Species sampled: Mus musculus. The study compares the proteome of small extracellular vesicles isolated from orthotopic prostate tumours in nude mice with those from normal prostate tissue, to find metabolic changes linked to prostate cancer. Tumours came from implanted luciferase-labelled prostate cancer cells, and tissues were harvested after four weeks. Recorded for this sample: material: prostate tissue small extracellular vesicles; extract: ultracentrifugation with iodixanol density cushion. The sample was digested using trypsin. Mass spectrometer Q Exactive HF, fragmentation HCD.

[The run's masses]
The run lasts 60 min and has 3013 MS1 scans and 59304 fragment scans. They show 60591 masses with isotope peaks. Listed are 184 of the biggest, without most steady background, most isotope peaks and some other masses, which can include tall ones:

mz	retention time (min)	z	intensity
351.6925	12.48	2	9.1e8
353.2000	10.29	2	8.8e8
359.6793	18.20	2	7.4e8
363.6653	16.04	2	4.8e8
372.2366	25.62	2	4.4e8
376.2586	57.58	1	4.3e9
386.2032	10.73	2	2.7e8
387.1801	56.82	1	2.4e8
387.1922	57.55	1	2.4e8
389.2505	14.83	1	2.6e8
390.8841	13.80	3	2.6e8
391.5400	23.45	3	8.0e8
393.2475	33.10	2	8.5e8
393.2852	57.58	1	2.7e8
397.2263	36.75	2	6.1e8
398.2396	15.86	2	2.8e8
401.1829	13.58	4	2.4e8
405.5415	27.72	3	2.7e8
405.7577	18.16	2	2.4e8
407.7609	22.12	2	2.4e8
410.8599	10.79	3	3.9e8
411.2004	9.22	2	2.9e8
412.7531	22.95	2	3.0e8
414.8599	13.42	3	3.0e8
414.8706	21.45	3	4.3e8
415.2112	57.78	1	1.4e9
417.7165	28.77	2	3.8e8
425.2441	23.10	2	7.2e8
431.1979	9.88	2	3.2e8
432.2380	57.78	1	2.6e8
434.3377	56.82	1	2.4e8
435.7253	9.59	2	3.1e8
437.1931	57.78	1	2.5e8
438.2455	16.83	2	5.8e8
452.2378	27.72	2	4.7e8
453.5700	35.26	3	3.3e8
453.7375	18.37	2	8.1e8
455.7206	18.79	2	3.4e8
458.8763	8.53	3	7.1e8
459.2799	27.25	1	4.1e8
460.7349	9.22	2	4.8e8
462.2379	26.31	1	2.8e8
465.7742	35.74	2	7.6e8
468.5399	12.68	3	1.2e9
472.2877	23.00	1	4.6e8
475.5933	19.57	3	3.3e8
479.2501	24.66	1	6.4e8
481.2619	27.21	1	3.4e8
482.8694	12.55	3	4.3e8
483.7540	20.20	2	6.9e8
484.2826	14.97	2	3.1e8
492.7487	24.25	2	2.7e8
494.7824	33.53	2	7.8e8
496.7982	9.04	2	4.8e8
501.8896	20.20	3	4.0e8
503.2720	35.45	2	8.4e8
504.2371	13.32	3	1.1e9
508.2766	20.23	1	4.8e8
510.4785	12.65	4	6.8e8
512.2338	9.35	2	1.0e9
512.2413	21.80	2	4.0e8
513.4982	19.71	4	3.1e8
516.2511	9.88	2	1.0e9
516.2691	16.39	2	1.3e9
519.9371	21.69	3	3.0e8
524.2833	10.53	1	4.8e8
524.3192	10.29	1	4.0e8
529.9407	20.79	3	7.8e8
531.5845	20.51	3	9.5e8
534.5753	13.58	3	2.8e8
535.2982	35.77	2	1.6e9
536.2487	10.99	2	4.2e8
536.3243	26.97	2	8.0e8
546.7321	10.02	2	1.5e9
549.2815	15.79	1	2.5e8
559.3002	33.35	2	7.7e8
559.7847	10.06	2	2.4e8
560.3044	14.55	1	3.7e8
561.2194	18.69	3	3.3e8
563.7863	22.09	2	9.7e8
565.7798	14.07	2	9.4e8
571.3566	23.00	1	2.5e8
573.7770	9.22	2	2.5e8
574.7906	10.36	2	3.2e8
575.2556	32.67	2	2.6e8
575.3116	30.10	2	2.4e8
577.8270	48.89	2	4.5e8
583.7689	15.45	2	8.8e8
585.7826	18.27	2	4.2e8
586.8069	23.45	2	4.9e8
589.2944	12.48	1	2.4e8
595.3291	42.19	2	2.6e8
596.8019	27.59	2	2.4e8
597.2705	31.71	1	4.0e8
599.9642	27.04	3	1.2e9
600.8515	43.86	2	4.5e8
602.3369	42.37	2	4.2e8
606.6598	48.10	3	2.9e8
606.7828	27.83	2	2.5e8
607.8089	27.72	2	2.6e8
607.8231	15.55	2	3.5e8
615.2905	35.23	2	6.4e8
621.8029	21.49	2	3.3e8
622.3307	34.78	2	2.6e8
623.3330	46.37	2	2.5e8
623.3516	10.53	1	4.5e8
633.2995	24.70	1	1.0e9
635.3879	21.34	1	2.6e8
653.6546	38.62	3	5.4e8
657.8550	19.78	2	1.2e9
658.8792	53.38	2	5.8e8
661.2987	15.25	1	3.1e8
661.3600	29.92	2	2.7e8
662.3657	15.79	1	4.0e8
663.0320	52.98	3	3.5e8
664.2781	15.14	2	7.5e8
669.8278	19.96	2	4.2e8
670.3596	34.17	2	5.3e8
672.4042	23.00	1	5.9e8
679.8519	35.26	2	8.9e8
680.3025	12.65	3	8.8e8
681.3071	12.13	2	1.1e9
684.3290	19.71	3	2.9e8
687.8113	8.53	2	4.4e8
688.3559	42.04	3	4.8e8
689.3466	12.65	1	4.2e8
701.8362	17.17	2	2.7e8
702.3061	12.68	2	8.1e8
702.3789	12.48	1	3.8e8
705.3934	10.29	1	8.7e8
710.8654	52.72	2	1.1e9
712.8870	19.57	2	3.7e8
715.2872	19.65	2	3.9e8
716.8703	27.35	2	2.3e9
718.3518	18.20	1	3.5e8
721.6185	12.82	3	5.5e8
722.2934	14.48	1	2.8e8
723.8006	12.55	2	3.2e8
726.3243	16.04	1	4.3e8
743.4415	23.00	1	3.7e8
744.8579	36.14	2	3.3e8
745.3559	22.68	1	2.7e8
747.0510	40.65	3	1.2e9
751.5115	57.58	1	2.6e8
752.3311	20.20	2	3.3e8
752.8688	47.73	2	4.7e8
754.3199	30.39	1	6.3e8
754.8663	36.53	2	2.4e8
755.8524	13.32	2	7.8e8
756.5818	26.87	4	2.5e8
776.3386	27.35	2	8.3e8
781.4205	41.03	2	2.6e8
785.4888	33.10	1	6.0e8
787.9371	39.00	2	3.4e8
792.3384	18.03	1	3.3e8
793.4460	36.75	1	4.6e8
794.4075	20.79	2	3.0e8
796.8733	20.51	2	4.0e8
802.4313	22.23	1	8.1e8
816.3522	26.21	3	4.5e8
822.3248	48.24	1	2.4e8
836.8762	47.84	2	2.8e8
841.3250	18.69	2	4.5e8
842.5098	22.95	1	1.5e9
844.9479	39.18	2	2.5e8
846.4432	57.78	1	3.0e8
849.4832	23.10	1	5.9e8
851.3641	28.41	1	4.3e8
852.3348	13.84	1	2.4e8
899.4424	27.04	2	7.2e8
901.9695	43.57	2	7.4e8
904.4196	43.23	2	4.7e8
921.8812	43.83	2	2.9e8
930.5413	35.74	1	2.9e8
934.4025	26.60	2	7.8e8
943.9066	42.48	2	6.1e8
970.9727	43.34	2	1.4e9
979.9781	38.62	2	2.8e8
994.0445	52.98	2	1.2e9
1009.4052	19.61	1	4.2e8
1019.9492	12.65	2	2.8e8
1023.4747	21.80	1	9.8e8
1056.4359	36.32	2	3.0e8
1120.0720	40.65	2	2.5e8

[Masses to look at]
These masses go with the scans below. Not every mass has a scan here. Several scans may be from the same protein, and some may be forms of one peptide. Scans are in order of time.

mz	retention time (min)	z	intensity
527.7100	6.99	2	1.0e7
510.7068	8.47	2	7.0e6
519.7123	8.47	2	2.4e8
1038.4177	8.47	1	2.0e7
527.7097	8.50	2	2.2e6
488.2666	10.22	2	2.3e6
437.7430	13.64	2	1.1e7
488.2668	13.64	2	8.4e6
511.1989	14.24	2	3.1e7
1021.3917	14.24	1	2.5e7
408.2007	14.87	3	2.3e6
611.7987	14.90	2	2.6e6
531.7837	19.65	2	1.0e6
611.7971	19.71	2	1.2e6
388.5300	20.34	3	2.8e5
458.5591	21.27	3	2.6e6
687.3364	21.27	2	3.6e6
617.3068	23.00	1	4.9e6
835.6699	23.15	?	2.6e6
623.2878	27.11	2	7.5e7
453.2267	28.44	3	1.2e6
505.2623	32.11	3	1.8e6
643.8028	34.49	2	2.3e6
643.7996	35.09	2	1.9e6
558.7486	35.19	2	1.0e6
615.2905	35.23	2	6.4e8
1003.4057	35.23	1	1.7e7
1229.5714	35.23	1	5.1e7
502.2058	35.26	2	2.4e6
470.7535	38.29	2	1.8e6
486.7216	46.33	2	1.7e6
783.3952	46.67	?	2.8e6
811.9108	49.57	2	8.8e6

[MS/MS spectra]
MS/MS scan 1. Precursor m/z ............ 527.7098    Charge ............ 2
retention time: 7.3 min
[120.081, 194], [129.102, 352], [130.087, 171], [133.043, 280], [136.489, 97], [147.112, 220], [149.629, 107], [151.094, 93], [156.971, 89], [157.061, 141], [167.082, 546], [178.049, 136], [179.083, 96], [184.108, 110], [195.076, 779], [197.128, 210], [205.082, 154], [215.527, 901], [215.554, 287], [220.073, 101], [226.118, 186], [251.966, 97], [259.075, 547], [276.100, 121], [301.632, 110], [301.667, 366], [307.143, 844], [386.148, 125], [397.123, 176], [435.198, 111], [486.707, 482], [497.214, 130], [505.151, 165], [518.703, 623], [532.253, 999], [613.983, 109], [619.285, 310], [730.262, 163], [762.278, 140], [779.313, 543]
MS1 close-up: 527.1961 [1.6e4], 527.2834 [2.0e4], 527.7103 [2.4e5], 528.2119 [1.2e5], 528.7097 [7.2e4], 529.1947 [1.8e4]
Proposed sequence: QM[Oxidation]C[Carbamidomethyl]SPQC[Carbamidomethyl]K, 0.99
Fragment matches: 147.112 y1 | 307.143 y2 | 435.198 y3 | 532.253 y4 | 619.285 y5 | 779.313 y6 | 276.100 b2 | 129.102 y1-18 | 130.087 y1-17 | 301.632 y5-17^2 | 259.075 b2-17 | 505.151 b4-18 | 730.262 b6-18 | 518.703 prec-18^2 | 226.118 int(PQ) | 386.148 int(PQC[Carbamidomethyl]) | 133.043 imm(C(cam))

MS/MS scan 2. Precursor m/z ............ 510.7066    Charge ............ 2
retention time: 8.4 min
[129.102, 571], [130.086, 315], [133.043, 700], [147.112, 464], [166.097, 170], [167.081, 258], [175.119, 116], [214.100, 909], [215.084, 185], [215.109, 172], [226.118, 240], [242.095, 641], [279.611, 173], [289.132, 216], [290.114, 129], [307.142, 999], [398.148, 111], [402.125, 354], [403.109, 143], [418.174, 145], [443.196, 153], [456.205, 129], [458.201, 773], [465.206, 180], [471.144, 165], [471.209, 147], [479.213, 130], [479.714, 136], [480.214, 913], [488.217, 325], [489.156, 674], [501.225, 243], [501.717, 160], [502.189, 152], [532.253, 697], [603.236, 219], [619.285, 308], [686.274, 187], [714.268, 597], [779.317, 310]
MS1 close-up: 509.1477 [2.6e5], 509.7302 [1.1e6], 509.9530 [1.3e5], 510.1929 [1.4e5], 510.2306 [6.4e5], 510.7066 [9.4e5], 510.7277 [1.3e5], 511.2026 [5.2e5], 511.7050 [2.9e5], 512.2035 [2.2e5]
Proposed sequence: unidentified

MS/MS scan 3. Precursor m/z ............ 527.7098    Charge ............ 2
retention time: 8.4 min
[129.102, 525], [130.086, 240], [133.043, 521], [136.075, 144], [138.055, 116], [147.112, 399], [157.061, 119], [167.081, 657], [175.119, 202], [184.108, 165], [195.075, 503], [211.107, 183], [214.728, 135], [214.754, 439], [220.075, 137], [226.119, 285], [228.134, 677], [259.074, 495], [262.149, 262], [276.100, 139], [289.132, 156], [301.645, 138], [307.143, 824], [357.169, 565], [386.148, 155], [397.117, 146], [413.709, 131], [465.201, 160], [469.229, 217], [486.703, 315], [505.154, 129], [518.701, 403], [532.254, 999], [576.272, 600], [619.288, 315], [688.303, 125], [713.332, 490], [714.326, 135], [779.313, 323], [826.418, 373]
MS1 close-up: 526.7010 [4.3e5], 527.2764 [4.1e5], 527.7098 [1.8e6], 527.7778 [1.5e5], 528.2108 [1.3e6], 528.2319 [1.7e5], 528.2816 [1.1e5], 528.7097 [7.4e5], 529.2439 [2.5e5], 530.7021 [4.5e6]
The same precursor as scan 1. Recurring here: scan 1's b2, y1, y2, y4, y5 and y6.
Proposed sequence: QM[Oxidation]C[Carbamidomethyl]SPQC[Carbamidomethyl]K, 0.99
Fragment matches: 147.112 y1 | 307.143 y2 | 532.254 y4 | 619.288 y5 | 779.313 y6 | 276.100 b2 | 129.102 y1-18 | 130.086 y1-17 | 289.132 y2-18 | 259.074 b2-17 | 505.154 b4-18 | 518.701 prec-18^2 | 386.148 int(PQC[Carbamidomethyl]) | 133.043 imm(C(cam))

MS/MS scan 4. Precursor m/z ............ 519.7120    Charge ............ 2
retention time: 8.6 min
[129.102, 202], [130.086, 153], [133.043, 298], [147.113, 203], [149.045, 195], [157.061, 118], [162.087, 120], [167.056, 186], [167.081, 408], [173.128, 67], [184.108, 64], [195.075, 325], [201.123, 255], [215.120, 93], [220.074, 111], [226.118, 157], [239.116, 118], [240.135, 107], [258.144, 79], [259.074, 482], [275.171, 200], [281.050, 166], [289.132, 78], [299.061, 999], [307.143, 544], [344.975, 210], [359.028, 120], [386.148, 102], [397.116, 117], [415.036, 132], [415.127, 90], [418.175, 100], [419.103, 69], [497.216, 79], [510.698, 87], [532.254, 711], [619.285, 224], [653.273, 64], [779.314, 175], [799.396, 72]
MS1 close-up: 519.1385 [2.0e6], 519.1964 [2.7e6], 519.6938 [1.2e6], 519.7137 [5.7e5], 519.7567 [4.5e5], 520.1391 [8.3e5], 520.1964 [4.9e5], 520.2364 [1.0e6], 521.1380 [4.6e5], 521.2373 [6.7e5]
Against scan 1, the neutral mass is about 16.00 Da lighter. Shared peaks include scan 1's y1, y2, y4, y5 and y6.
Proposed sequence: QMC[Carbamidomethyl]SPQC[Carbamidomethyl]K, 0.99
Fragment matches: 147.113 y1 | 307.143 y2 | 532.254 y4 | 619.285 y5 | 779.314 y6 | 129.102 y1-18 | 130.086 y1-17 | 289.132 y2-18 | 418.175 y3-17 | 386.148 int(PQC[Carbamidomethyl]) | 133.043 imm(C(cam))

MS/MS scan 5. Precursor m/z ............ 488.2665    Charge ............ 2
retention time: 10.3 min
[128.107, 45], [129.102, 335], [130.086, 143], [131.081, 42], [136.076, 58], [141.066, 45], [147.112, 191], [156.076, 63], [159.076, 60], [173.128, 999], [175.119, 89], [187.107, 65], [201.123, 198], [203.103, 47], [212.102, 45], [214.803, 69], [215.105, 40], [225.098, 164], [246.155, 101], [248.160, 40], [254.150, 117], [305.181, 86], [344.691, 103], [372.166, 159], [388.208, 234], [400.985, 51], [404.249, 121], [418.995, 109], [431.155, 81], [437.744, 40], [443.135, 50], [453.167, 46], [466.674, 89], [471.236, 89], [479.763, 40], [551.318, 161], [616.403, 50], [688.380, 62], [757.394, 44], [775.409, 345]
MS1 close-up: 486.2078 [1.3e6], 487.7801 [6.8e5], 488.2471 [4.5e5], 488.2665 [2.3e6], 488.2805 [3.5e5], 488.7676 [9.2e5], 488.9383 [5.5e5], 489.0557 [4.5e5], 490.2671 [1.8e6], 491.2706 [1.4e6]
Proposed sequence: TVSHFVGTK, 0.99
Fragment matches: 147.112 y1 | 248.160 y2 | 305.181 y3 | 404.249 y4 | 551.318 y5 | 688.380 y6 | 344.691 y6^2 | 775.409 y7 | 388.208 y7^2 | 437.744 y8^2 | 201.123 b2 | 129.102 y1-18 | 130.086 y1-17 | 757.394 y7-18 | 173.128 a2 | 131.081 int(GT-28) | 141.066 int(GT-18) | 159.076 int(GT) | 187.107 int(VS) | 225.098 int(SH) | 372.166 int(SHF) | 471.236 int(VSHF)

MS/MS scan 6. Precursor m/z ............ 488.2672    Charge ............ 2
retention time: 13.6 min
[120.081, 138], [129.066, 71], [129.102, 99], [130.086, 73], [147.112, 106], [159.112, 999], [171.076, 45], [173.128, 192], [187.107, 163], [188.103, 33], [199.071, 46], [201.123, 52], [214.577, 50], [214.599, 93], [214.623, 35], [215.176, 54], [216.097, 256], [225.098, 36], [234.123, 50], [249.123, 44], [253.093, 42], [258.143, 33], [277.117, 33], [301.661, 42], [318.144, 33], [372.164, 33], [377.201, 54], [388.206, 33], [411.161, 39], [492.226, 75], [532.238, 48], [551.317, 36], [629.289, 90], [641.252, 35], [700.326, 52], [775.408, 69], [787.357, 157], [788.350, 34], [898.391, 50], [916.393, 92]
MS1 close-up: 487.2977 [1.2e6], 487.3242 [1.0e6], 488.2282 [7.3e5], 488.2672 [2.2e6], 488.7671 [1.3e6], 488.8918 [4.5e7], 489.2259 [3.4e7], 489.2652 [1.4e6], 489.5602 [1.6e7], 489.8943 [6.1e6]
Proposed sequence: TVSHFVGTK, 0.40 or anything else, 0.60
Fragment matches: 147.112 y1 | 551.317 y5 | 775.408 y7 | 388.206 y7^2 | 201.123 b2 | 129.102 y1-18 | 130.086 y1-17 | 173.128 a2 | 120.081 imm(F)

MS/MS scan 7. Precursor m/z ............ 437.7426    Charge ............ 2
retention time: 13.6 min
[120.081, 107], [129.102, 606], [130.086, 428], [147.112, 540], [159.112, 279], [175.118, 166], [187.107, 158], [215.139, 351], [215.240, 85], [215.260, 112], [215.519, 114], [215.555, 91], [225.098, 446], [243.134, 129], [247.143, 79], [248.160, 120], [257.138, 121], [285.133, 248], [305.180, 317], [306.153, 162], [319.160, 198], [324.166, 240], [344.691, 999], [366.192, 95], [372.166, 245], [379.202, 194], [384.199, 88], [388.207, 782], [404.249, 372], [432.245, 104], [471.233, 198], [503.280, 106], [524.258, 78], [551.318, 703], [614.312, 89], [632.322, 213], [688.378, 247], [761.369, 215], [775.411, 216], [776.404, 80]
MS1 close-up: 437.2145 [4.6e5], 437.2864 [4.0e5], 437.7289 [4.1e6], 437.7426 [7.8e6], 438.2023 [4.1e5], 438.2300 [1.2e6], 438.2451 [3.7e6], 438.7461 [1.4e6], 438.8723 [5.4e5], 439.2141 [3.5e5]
Against scan 5, the neutral mass is about 101.05 Da lighter. Recurring here: that scan's y2, y3, y4, y5, y6, y6^2, y7 and y7^2.
Proposed sequence: VSHFVGTK, 0.99
Fragment matches: 147.112 y1 | 248.160 y2 | 305.180 y3 | 404.249 y4 | 551.318 y5 | 688.378 y6 | 344.691 y6^2 | 775.411 y7 | 388.207 y7^2 | 187.107 b2 | 324.166 b3 | 471.233 b4 | 129.102 y1-18 | 130.086 y1-17 | 379.202 y7-18^2 | 306.153 b3-18 | 159.112 a2 | 225.098 int(SH) | 247.143 int(FV) | 257.138 int(HF-28) | 285.133 int(HF) | 372.166 int(SHF) | 384.199 int(HFV) | 120.081 imm(F)

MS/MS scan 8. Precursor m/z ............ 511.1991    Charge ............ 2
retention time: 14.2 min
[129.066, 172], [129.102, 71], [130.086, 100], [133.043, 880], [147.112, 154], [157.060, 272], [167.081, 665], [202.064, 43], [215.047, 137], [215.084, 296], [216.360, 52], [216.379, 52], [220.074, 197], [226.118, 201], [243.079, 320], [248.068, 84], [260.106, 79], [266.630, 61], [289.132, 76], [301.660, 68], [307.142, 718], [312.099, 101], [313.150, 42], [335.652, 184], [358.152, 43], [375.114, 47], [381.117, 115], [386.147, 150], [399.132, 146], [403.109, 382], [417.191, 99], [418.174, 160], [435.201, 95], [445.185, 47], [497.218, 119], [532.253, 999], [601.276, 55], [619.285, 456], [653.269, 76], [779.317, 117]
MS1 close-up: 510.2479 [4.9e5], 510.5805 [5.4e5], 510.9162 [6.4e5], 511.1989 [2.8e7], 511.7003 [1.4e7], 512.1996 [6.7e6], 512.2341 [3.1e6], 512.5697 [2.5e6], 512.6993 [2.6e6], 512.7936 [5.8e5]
Compared with scan 4, this peptide measures about 17.03 Da lighter. Recurring here: scan 4's y1, y2, y4, y5 and y6.
Proposed sequence: [Gln->pyro-Glu]-QMC[Carbamidomethyl]SPQC[Carbamidomethyl]K, 0.99
Fragment matches: 147.112 y1 | 307.142 y2 | 435.201 y3 | 532.253 y4 | 266.630 y4^2 | 619.285 y5 | 779.317 y6 | 243.079 b2 | 403.109 b3 | 129.102 y1-18 | 130.086 y1-17 | 289.132 y2-18 | 417.191 y3-18 | 418.174 y3-17 | 601.276 y5-18 | 215.084 a2 | 375.114 a3 | 220.074 int(C[Carbamidomethyl]S-28) | 226.118 int(PQ) | 248.068 int(C[Carbamidomethyl]S) | 313.150 int(SPQ) | 386.147 int(PQC[Carbamidomethyl]) | 133.043 imm(C(cam))

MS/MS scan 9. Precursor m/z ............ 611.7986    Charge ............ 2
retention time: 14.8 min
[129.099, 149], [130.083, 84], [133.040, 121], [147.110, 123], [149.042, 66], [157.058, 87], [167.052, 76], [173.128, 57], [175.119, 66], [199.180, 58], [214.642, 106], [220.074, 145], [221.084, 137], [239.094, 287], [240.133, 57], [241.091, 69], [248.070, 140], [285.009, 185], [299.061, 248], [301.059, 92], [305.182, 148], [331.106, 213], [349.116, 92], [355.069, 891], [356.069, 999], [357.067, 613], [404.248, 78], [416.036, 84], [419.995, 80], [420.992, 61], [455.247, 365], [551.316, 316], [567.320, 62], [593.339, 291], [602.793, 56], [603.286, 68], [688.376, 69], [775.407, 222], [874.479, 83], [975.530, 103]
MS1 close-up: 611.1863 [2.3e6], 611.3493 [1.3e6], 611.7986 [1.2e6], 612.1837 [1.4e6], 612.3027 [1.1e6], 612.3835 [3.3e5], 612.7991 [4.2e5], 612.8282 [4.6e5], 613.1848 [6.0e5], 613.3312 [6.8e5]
Against scan 5, the neutral mass is about 247.06 Da heavier. Recurring here: scan 5's y3, y4, y5, y6 and y7.
Proposed sequence: C[Carbamidomethyl]STVSHFVGTK, 0.99
Fragment matches: 305.182 y3 | 404.248 y4 | 551.316 y5 | 688.376 y6 | 775.407 y7 | 874.479 y8 | 975.530 y9 | 248.070 b2 | 349.116 b3 | 331.106 b3-18 | 220.074 a2 | 602.793 prec-18^2 | 603.286 prec-17^2

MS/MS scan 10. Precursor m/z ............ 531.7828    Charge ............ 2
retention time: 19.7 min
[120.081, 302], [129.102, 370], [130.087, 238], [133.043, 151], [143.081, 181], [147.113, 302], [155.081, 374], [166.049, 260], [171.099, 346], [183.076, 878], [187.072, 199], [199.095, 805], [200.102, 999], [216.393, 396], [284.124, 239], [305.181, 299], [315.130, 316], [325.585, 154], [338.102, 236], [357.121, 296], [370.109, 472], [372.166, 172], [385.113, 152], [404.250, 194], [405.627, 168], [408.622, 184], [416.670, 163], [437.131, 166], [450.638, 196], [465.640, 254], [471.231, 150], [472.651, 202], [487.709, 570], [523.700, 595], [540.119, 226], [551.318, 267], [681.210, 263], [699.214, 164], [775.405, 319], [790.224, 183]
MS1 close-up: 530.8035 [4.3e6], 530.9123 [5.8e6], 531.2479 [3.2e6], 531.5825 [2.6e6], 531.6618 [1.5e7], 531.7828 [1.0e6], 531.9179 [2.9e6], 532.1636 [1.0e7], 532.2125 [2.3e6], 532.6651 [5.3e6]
Relative to scan 5, this peptide measures about 87.03 Da heavier. The peaks in common include that scan's y1, y3, y4, y5 and y7.
Proposed sequence: STVSHFVGTK, 0.99
Fragment matches: 147.113 y1 | 305.181 y3 | 404.250 y4 | 551.318 y5 | 775.405 y7 | 129.102 y1-18 | 130.087 y1-17 | 120.081 imm(F)

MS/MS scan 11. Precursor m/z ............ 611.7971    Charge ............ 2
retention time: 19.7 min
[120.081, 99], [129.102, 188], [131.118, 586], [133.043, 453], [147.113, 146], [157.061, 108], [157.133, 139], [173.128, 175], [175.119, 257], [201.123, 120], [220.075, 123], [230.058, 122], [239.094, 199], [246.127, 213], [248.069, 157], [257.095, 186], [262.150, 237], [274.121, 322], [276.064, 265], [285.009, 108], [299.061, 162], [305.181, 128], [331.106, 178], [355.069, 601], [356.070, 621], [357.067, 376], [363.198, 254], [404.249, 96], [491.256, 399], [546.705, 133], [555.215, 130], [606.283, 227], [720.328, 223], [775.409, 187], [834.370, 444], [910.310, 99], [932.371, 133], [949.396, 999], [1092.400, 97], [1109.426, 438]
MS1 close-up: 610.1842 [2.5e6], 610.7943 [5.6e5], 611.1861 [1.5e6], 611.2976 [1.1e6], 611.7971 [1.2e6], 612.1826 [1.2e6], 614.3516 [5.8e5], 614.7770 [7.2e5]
The same precursor as scan 9, but 5 min later. Shared peaks include that scan's b2, y3, y4 and y7.
Proposed sequence: C[Carbamidomethyl]STVSHFVGTK, 0.85 or anything else, 0.15
Fragment matches: 147.113 y1 | 305.181 y3 | 404.249 y4 | 775.409 y7 | 248.069 b2 | 129.102 y1-18 | 230.058 b2-18 | 331.106 b3-18 | 133.043 a1 | 220.075 a2 | 120.081 imm(F)

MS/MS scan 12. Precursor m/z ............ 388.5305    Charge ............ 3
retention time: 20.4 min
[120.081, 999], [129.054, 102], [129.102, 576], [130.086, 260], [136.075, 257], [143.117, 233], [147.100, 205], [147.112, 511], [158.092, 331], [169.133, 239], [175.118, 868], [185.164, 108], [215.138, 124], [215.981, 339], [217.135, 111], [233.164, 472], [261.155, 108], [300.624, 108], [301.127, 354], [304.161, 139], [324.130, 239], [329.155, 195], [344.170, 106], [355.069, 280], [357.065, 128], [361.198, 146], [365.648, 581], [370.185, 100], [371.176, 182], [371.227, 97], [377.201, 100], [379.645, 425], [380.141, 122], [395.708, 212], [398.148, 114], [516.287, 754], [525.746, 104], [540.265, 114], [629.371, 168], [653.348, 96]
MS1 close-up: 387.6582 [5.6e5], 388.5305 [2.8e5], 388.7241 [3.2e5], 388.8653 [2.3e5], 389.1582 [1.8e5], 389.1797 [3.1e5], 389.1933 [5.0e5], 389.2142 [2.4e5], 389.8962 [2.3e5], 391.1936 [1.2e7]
Proposed sequence: LMEHLYTEK, 0.99
Fragment matches: 147.112 y1 | 377.201 y3 | 540.265 y4 | 653.348 y5 | 395.708 y6^2 | 525.746 y8^2 | 129.102 y1-18 | 130.086 y1-17 | 217.135 a2 | 136.075 imm(Y)

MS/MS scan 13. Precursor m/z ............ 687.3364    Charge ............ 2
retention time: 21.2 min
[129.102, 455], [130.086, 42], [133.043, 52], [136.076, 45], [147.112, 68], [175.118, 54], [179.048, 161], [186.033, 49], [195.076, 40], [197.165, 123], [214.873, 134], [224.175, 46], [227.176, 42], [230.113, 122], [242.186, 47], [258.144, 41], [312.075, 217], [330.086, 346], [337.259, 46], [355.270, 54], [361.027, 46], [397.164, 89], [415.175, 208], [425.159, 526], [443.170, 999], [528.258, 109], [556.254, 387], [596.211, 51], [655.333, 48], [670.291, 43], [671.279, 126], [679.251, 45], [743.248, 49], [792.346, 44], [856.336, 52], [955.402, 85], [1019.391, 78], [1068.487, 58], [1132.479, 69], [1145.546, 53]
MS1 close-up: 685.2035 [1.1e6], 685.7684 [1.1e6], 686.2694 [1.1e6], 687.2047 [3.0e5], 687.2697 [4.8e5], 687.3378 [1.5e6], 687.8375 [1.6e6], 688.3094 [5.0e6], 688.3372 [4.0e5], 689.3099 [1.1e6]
Proposed sequence: KLIYIM[Oxidation]C[Carbamidomethyl]C[Carbamidomethyl]EK, 0.90
Fragment matches: 147.112 y1 | 596.211 y4 | 743.248 y5 | 856.336 y6 | 1019.391 y7 | 1132.479 y8 | 242.186 b2 | 355.270 b3 | 129.102 y1-18 | 130.086 y1-17 | 258.144 y2-18 | 679.251 y5-64 | 955.402 y7-64 | 1068.487 y8-64 | 224.175 b2-18 | 337.259 b3-18 | 655.333 prec-64^2 | 133.043 imm(C(cam)) | 136.076 imm(Y)

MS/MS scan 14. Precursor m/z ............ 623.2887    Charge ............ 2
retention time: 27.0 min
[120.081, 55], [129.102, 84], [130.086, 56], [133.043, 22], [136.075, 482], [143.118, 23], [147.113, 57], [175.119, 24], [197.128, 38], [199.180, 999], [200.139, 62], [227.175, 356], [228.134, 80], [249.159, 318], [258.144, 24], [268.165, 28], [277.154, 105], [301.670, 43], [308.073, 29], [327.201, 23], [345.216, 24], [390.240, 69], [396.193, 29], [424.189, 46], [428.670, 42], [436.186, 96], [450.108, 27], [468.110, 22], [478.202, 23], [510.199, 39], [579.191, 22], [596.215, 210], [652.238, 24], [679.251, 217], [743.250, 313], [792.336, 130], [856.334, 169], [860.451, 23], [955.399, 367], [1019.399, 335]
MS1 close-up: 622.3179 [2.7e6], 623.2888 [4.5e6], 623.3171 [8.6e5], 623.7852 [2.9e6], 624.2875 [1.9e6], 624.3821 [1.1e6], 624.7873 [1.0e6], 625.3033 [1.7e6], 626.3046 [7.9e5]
Against scan 13, this peptide measures about 128.10 Da lighter. Recurring here: scan 13's y1, y4, y5, y6 and y7. Shifted by that mass: scan 13's b3 to 227.175 (b2 here).
Proposed sequence: LIYIM[Oxidation]C[Carbamidomethyl]C[Carbamidomethyl]EK, 0.99
Fragment matches: 147.113 y1 | 436.186 y3 | 596.215 y4 | 743.250 y5 | 856.334 y6 | 428.670 y6^2 | 1019.399 y7 | 510.199 y7^2 | 227.175 b2 | 390.240 b3 | 129.102 y1-18 | 130.086 y1-17 | 258.144 y2-18 | 579.191 y4-17 | 679.251 y5-64 | 792.336 y6-64 | 955.399 y7-64 | 478.202 y7-64^2 | 199.180 a2 | 249.159 int(IY-28) | 277.154 int(IY) | 308.073 int(M[Oxidation]C[Carbamidomethyl]) | 424.189 int(YIM[Oxidation]) | 450.108 int(C[Carbamidomethyl]C[Carbamidomethyl]E) | 133.043 imm(C(cam)) | 136.075 imm(Y)

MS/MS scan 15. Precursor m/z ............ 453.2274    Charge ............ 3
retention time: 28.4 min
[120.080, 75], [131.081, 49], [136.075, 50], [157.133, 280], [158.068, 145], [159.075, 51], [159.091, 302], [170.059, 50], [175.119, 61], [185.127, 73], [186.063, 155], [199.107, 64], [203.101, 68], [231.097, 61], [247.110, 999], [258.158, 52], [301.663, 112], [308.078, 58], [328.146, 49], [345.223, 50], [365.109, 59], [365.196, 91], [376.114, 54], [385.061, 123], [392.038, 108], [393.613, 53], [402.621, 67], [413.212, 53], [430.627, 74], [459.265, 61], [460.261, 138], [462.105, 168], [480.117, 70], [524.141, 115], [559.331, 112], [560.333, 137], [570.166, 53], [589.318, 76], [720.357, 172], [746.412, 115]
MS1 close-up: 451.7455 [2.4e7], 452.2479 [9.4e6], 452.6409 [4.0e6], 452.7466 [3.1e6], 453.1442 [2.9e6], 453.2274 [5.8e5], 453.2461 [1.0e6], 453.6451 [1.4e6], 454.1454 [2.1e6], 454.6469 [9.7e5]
Proposed sequence: KLIYIMC[Carbamidomethyl]C[Carbamidomethyl]EK, 0.60 or anything else, 0.40
Fragment matches: 136.075 imm(Y)

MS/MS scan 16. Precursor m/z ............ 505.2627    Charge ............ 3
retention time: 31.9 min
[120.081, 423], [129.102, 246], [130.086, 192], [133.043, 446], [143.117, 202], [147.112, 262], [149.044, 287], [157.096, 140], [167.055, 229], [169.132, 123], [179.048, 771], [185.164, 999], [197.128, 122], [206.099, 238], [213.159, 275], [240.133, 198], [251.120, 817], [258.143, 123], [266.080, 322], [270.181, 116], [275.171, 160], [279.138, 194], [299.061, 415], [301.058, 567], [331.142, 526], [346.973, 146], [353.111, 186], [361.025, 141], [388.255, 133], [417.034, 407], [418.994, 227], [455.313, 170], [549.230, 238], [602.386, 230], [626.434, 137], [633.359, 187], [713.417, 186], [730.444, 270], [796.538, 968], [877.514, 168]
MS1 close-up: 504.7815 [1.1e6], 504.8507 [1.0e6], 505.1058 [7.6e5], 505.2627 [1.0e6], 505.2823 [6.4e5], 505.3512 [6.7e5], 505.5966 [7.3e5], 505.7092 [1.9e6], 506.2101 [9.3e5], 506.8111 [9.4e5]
Proposed sequence: PSTMVVEHPEFLK, 0.45 or anything else, 0.55
Fragment matches: 147.112 y1 | 633.359 y5 | 129.102 y1-18 | 130.086 y1-17 | 157.096 a2 | 258.143 a3 | 120.081 imm(F)

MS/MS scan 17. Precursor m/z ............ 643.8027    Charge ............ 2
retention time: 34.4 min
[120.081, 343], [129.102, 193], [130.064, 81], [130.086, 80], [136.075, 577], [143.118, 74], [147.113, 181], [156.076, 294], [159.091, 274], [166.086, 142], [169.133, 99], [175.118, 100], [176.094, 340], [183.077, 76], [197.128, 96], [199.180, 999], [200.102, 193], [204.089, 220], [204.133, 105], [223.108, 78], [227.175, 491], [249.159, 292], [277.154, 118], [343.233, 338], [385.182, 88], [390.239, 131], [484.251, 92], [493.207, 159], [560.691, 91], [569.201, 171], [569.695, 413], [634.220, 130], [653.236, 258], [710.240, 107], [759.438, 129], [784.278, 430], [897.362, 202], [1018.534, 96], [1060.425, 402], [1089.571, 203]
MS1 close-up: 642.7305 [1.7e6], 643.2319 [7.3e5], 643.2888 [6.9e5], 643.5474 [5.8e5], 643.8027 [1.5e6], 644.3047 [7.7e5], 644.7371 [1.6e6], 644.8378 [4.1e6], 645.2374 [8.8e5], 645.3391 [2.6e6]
Against scan 14, the neutral mass is about 41.03 Da heavier. Recurring here: scan 14's b2, b3 and y1. Moved by the same mass: scan 14's y5 to 784.278, y6 to 897.362, y7 to 1060.425.
Proposed sequence: LIYIMC[Carbamidomethyl]C[Carbamidomethyl]E[Carbamidomethyl]K, 0.75 or anything else, 0.25
Fragment matches: 147.113 y1 | 493.207 y3 | 653.236 y4 | 784.278 y5 | 897.362 y6 | 1060.425 y7 | 227.175 b2 | 390.239 b3 | 129.102 y1-18 | 130.086 y1-17 | 199.180 a2 | 249.159 int(IY-28) | 277.154 int(IY) | 136.075 imm(Y)

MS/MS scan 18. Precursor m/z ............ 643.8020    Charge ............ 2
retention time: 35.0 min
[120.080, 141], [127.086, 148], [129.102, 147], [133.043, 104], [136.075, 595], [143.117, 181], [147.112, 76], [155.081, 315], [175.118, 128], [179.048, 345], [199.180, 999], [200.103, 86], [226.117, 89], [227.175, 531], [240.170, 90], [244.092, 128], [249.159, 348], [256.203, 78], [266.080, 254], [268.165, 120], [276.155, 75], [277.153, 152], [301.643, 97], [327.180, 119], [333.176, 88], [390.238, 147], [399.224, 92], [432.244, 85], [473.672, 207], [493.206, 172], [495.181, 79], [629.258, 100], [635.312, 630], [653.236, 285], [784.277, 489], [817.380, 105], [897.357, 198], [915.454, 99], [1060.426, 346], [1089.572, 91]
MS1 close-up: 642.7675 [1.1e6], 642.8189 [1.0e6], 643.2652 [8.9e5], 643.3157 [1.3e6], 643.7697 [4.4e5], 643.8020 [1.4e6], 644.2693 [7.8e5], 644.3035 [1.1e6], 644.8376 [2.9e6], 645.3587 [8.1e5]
Relative to scan 14, this peptide measures about 41.03 Da heavier. Recurring here: scan 14's b2, b3 and y1. Shifted by that mass: scan 14's y5 to 784.277, y6 to 897.357, y7 to 1060.426.
Proposed sequence: LIYIMC[Carbamidomethyl]C[Carbamidomethyl]E[Carbamidomethyl]K, 0.90
Fragment matches: 147.112 y1 | 333.176 y2 | 493.206 y3 | 653.236 y4 | 784.277 y5 | 897.357 y6 | 1060.426 y7 | 227.175 b2 | 390.238 b3 | 129.102 y1-18 | 199.180 a2 | 249.159 int(IY-28) | 277.153 int(IY) | 133.043 imm(C(cam)) | 136.075 imm(Y)

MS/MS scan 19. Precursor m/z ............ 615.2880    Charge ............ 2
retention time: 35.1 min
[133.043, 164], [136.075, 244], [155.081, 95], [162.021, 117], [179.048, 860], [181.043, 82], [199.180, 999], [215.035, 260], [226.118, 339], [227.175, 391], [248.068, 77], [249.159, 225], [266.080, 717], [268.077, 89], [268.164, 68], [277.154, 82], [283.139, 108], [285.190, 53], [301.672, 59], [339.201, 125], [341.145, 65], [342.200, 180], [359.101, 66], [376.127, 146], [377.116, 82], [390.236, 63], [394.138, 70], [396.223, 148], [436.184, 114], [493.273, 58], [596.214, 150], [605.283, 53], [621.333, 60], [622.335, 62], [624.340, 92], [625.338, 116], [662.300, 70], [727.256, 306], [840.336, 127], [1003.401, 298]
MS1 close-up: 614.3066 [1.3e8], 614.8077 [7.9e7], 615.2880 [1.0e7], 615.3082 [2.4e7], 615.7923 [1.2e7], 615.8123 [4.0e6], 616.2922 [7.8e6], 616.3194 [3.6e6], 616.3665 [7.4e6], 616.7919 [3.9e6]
Relative to scan 18, the neutral mass is about 57.03 Da lighter. Shared peaks include scan 18's b2 and b3. Moved by the same mass: that scan's y3 to 436.184, y4 to 596.214, y5 to 727.256, y6 to 840.336, y7 to 1003.401.
Proposed sequence: LIYIMC[Carbamidomethyl]C[Carbamidomethyl]EK, 0.99
Fragment matches: 436.184 y3 | 596.214 y4 | 727.256 y5 | 840.336 y6 | 1003.401 y7 | 227.175 b2 | 390.236 b3 | 199.180 a2 | 133.043 imm(C(cam)) | 136.075 imm(Y)

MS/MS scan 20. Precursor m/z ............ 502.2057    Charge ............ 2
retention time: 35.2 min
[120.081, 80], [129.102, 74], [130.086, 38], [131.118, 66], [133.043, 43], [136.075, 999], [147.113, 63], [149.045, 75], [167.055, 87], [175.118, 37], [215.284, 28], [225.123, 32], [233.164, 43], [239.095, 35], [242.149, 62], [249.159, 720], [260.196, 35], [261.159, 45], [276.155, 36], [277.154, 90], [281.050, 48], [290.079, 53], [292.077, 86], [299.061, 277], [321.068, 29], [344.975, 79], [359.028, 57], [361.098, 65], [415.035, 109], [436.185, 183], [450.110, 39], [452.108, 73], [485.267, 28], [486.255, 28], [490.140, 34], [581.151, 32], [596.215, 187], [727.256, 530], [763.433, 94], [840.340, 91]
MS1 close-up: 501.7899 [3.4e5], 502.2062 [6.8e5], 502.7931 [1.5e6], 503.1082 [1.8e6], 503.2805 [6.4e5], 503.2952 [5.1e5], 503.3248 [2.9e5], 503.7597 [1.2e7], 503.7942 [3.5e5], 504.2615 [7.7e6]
Against scan 19, the neutral mass is about 226.16 Da lighter. Shared peaks include scan 19's y3, y4, y5 and y6.
Proposed sequence: YIMC[Carbamidomethyl]C[Carbamidomethyl]EK, 0.99
Fragment matches: 147.113 y1 | 276.155 y2 | 436.185 y3 | 596.215 y4 | 727.256 y5 | 840.340 y6 | 277.154 b2 | 129.102 y1-18 | 130.086 y1-17 | 249.159 a2 | 290.079 int(C[Carbamidomethyl]E) | 292.077 int(MC[Carbamidomethyl]) | 321.068 int(C[Carbamidomethyl]C[Carbamidomethyl]) | 450.110 int(C[Carbamidomethyl]C[Carbamidomethyl]E) | 452.108 int(MC[Carbamidomethyl]C[Carbamidomethyl]) | 581.151 int(MC[Carbamidomethyl]C[Carbamidomethyl]E) | 133.043 imm(C(cam)) | 136.075 imm(Y)

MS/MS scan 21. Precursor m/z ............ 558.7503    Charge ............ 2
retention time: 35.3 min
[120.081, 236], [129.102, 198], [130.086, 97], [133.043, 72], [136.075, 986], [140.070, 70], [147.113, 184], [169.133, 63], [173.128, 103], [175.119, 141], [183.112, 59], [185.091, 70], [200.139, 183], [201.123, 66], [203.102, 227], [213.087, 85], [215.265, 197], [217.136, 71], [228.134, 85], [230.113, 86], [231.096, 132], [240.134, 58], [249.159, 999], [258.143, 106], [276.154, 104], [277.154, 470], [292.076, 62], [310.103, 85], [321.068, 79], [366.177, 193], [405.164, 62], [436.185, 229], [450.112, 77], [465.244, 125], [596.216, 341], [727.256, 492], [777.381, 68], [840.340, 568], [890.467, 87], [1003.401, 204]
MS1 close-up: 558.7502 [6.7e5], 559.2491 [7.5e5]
Relative to scan 19, this peptide measures about 113.08 Da lighter. The two peak together, so the shorter may have broken off the longer in the ion source. Shared peaks include that scan's y3, y4, y5, y6 and y7. Moved by the same mass: that scan's b3 to 277.154 (b2 here).
Proposed sequence: IYIMC[Carbamidomethyl]C[Carbamidomethyl]EK, 0.99
Fragment matches: 147.113 y1 | 276.154 y2 | 436.185 y3 | 596.216 y4 | 727.256 y5 | 840.340 y6 | 1003.401 y7 | 277.154 b2 | 129.102 y1-18 | 130.086 y1-17 | 258.143 y2-18 | 249.159 a2 | 292.076 int(MC[Carbamidomethyl]) | 321.068 int(C[Carbamidomethyl]C[Carbamidomethyl]) | 405.164 int(IMC[Carbamidomethyl]) | 450.112 int(C[Carbamidomethyl]C[Carbamidomethyl]E) | 133.043 imm(C(cam)) | 136.075 imm(Y)

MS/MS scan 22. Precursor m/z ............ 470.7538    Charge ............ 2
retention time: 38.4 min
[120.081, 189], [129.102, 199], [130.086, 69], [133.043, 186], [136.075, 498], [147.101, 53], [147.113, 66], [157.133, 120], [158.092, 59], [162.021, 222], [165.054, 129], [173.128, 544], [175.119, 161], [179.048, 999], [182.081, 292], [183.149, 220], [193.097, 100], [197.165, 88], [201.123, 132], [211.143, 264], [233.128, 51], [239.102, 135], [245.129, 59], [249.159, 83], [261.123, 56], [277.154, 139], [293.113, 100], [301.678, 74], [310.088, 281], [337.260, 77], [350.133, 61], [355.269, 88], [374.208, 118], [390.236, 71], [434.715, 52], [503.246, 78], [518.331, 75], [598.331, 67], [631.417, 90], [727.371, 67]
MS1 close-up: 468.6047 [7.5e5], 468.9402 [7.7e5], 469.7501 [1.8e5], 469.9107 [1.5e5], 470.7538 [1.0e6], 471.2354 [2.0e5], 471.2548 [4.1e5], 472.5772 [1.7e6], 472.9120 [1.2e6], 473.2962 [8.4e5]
Proposed sequence: KLIYIMC[Carbamidomethyl], 0.95
Fragment matches: 179.048 y1 | 310.088 y2 | 355.269 b3 | 518.331 b4 | 631.417 b5 | 337.260 b3-18 | 390.236 int(LIY) | 133.043 imm(C(cam)) | 136.075 imm(Y)

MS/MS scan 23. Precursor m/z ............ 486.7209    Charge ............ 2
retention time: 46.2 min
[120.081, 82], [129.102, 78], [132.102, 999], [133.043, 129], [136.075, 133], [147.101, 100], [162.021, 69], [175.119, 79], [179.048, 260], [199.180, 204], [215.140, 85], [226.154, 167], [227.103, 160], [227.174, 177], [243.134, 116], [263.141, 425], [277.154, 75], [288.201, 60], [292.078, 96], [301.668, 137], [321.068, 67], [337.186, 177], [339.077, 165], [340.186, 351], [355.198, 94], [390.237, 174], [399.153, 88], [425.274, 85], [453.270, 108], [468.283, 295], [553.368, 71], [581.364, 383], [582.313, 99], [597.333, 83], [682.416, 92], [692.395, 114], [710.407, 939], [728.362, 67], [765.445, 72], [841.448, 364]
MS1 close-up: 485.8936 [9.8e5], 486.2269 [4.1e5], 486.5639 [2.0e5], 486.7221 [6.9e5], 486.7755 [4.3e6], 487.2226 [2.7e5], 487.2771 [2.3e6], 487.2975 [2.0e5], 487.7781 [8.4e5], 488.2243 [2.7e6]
Against scan 19, this peptide measures about 257.13 Da lighter. Shared peaks include that scan's b2 and b3. Moved by the same mass: scan 19's y3 to 179.048 (y1 here), y4 to 339.077 (y2 here).
Proposed sequence: LIYIMC[Carbamidomethyl]C[Carbamidomethyl], 0.50 or anything else, 0.50
Fragment matches: 179.048 y1 | 339.077 y2 | 227.174 b2 | 390.237 b3 | 321.068 y2-18 | 199.180 a2 | 133.043 imm(C(cam)) | 136.075 imm(Y)

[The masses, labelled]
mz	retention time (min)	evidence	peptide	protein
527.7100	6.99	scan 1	QM[Oxidation]C[Carbamidomethyl]SPQC[Carbamidomethyl]K	Pate4
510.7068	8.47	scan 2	no label	-
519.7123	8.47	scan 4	QMC[Carbamidomethyl]SPQC[Carbamidomethyl]K	Pate4
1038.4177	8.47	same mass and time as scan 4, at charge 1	QMC[Carbamidomethyl]SPQC[Carbamidomethyl]K	Pate4
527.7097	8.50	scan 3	QM[Oxidation]C[Carbamidomethyl]SPQC[Carbamidomethyl]K	Pate4
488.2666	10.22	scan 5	TVSHFVGTK	Pate4
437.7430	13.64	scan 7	VSHFVGTK	Pate4
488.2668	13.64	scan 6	TVSHFVGTK (only a guess)	Pate4, if the peptide is right
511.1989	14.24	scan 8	[Gln->pyro-Glu]-QMC[Carbamidomethyl]SPQC[Carbamidomethyl]K	Pate4
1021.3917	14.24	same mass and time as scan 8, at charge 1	[Gln->pyro-Glu]-QMC[Carbamidomethyl]SPQC[Carbamidomethyl]K	Pate4
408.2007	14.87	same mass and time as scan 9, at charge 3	C[Carbamidomethyl]STVSHFVGTK	Pate4
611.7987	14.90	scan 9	C[Carbamidomethyl]STVSHFVGTK	Pate4
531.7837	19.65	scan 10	STVSHFVGTK	Pate4
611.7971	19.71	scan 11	C[Carbamidomethyl]STVSHFVGTK	Pate4
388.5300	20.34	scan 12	LMEHLYTEK	Glg1
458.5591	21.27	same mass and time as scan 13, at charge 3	KLIYIM[Oxidation]C[Carbamidomethyl]C[Carbamidomethyl]EK	Pate4
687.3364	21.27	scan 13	KLIYIM[Oxidation]C[Carbamidomethyl]C[Carbamidomethyl]EK	Pate4
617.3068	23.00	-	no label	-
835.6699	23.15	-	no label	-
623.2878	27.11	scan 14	LIYIM[Oxidation]C[Carbamidomethyl]C[Carbamidomethyl]EK	Pate4
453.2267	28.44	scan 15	KLIYIMC[Carbamidomethyl]C[Carbamidomethyl]EK (uncertain)	Pate4, if the peptide is right
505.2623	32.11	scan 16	PSTMVVEHPEFLK (only a guess)	Gsn, if the peptide is right
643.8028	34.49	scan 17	LIYIMC[Carbamidomethyl]C[Carbamidomethyl]E[Carbamidomethyl]K (uncertain)	Pate4, if the peptide is right
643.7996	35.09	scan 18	LIYIMC[Carbamidomethyl]C[Carbamidomethyl]E[Carbamidomethyl]K	Pate4
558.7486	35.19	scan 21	IYIMC[Carbamidomethyl]C[Carbamidomethyl]EK	Pate4
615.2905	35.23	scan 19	LIYIMC[Carbamidomethyl]C[Carbamidomethyl]EK	Pate4
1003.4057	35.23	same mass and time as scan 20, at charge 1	YIMC[Carbamidomethyl]C[Carbamidomethyl]EK	Pate4
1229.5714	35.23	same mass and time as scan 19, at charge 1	LIYIMC[Carbamidomethyl]C[Carbamidomethyl]EK	Pate4
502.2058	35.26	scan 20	YIMC[Carbamidomethyl]C[Carbamidomethyl]EK	Pate4
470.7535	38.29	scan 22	KLIYIMC[Carbamidomethyl]	Pate4
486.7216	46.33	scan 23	LIYIMC[Carbamidomethyl]C[Carbamidomethyl] (uncertain)	Pate4, if the peptide is right
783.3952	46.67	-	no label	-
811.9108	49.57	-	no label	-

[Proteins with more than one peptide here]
- Scans 1, 3, 4, 5, 7, 8, 9, 10, 11, 13, 14, 18, 19, 20, 21 and 22: 10 peptides of Prostate and testis expressed protein 4 (Pate4, Q09098). These scans cover residues 52-62, 68-75 and 84-93 of its 99 residues. Scans 6, 15, 17 and 23 may belong here too.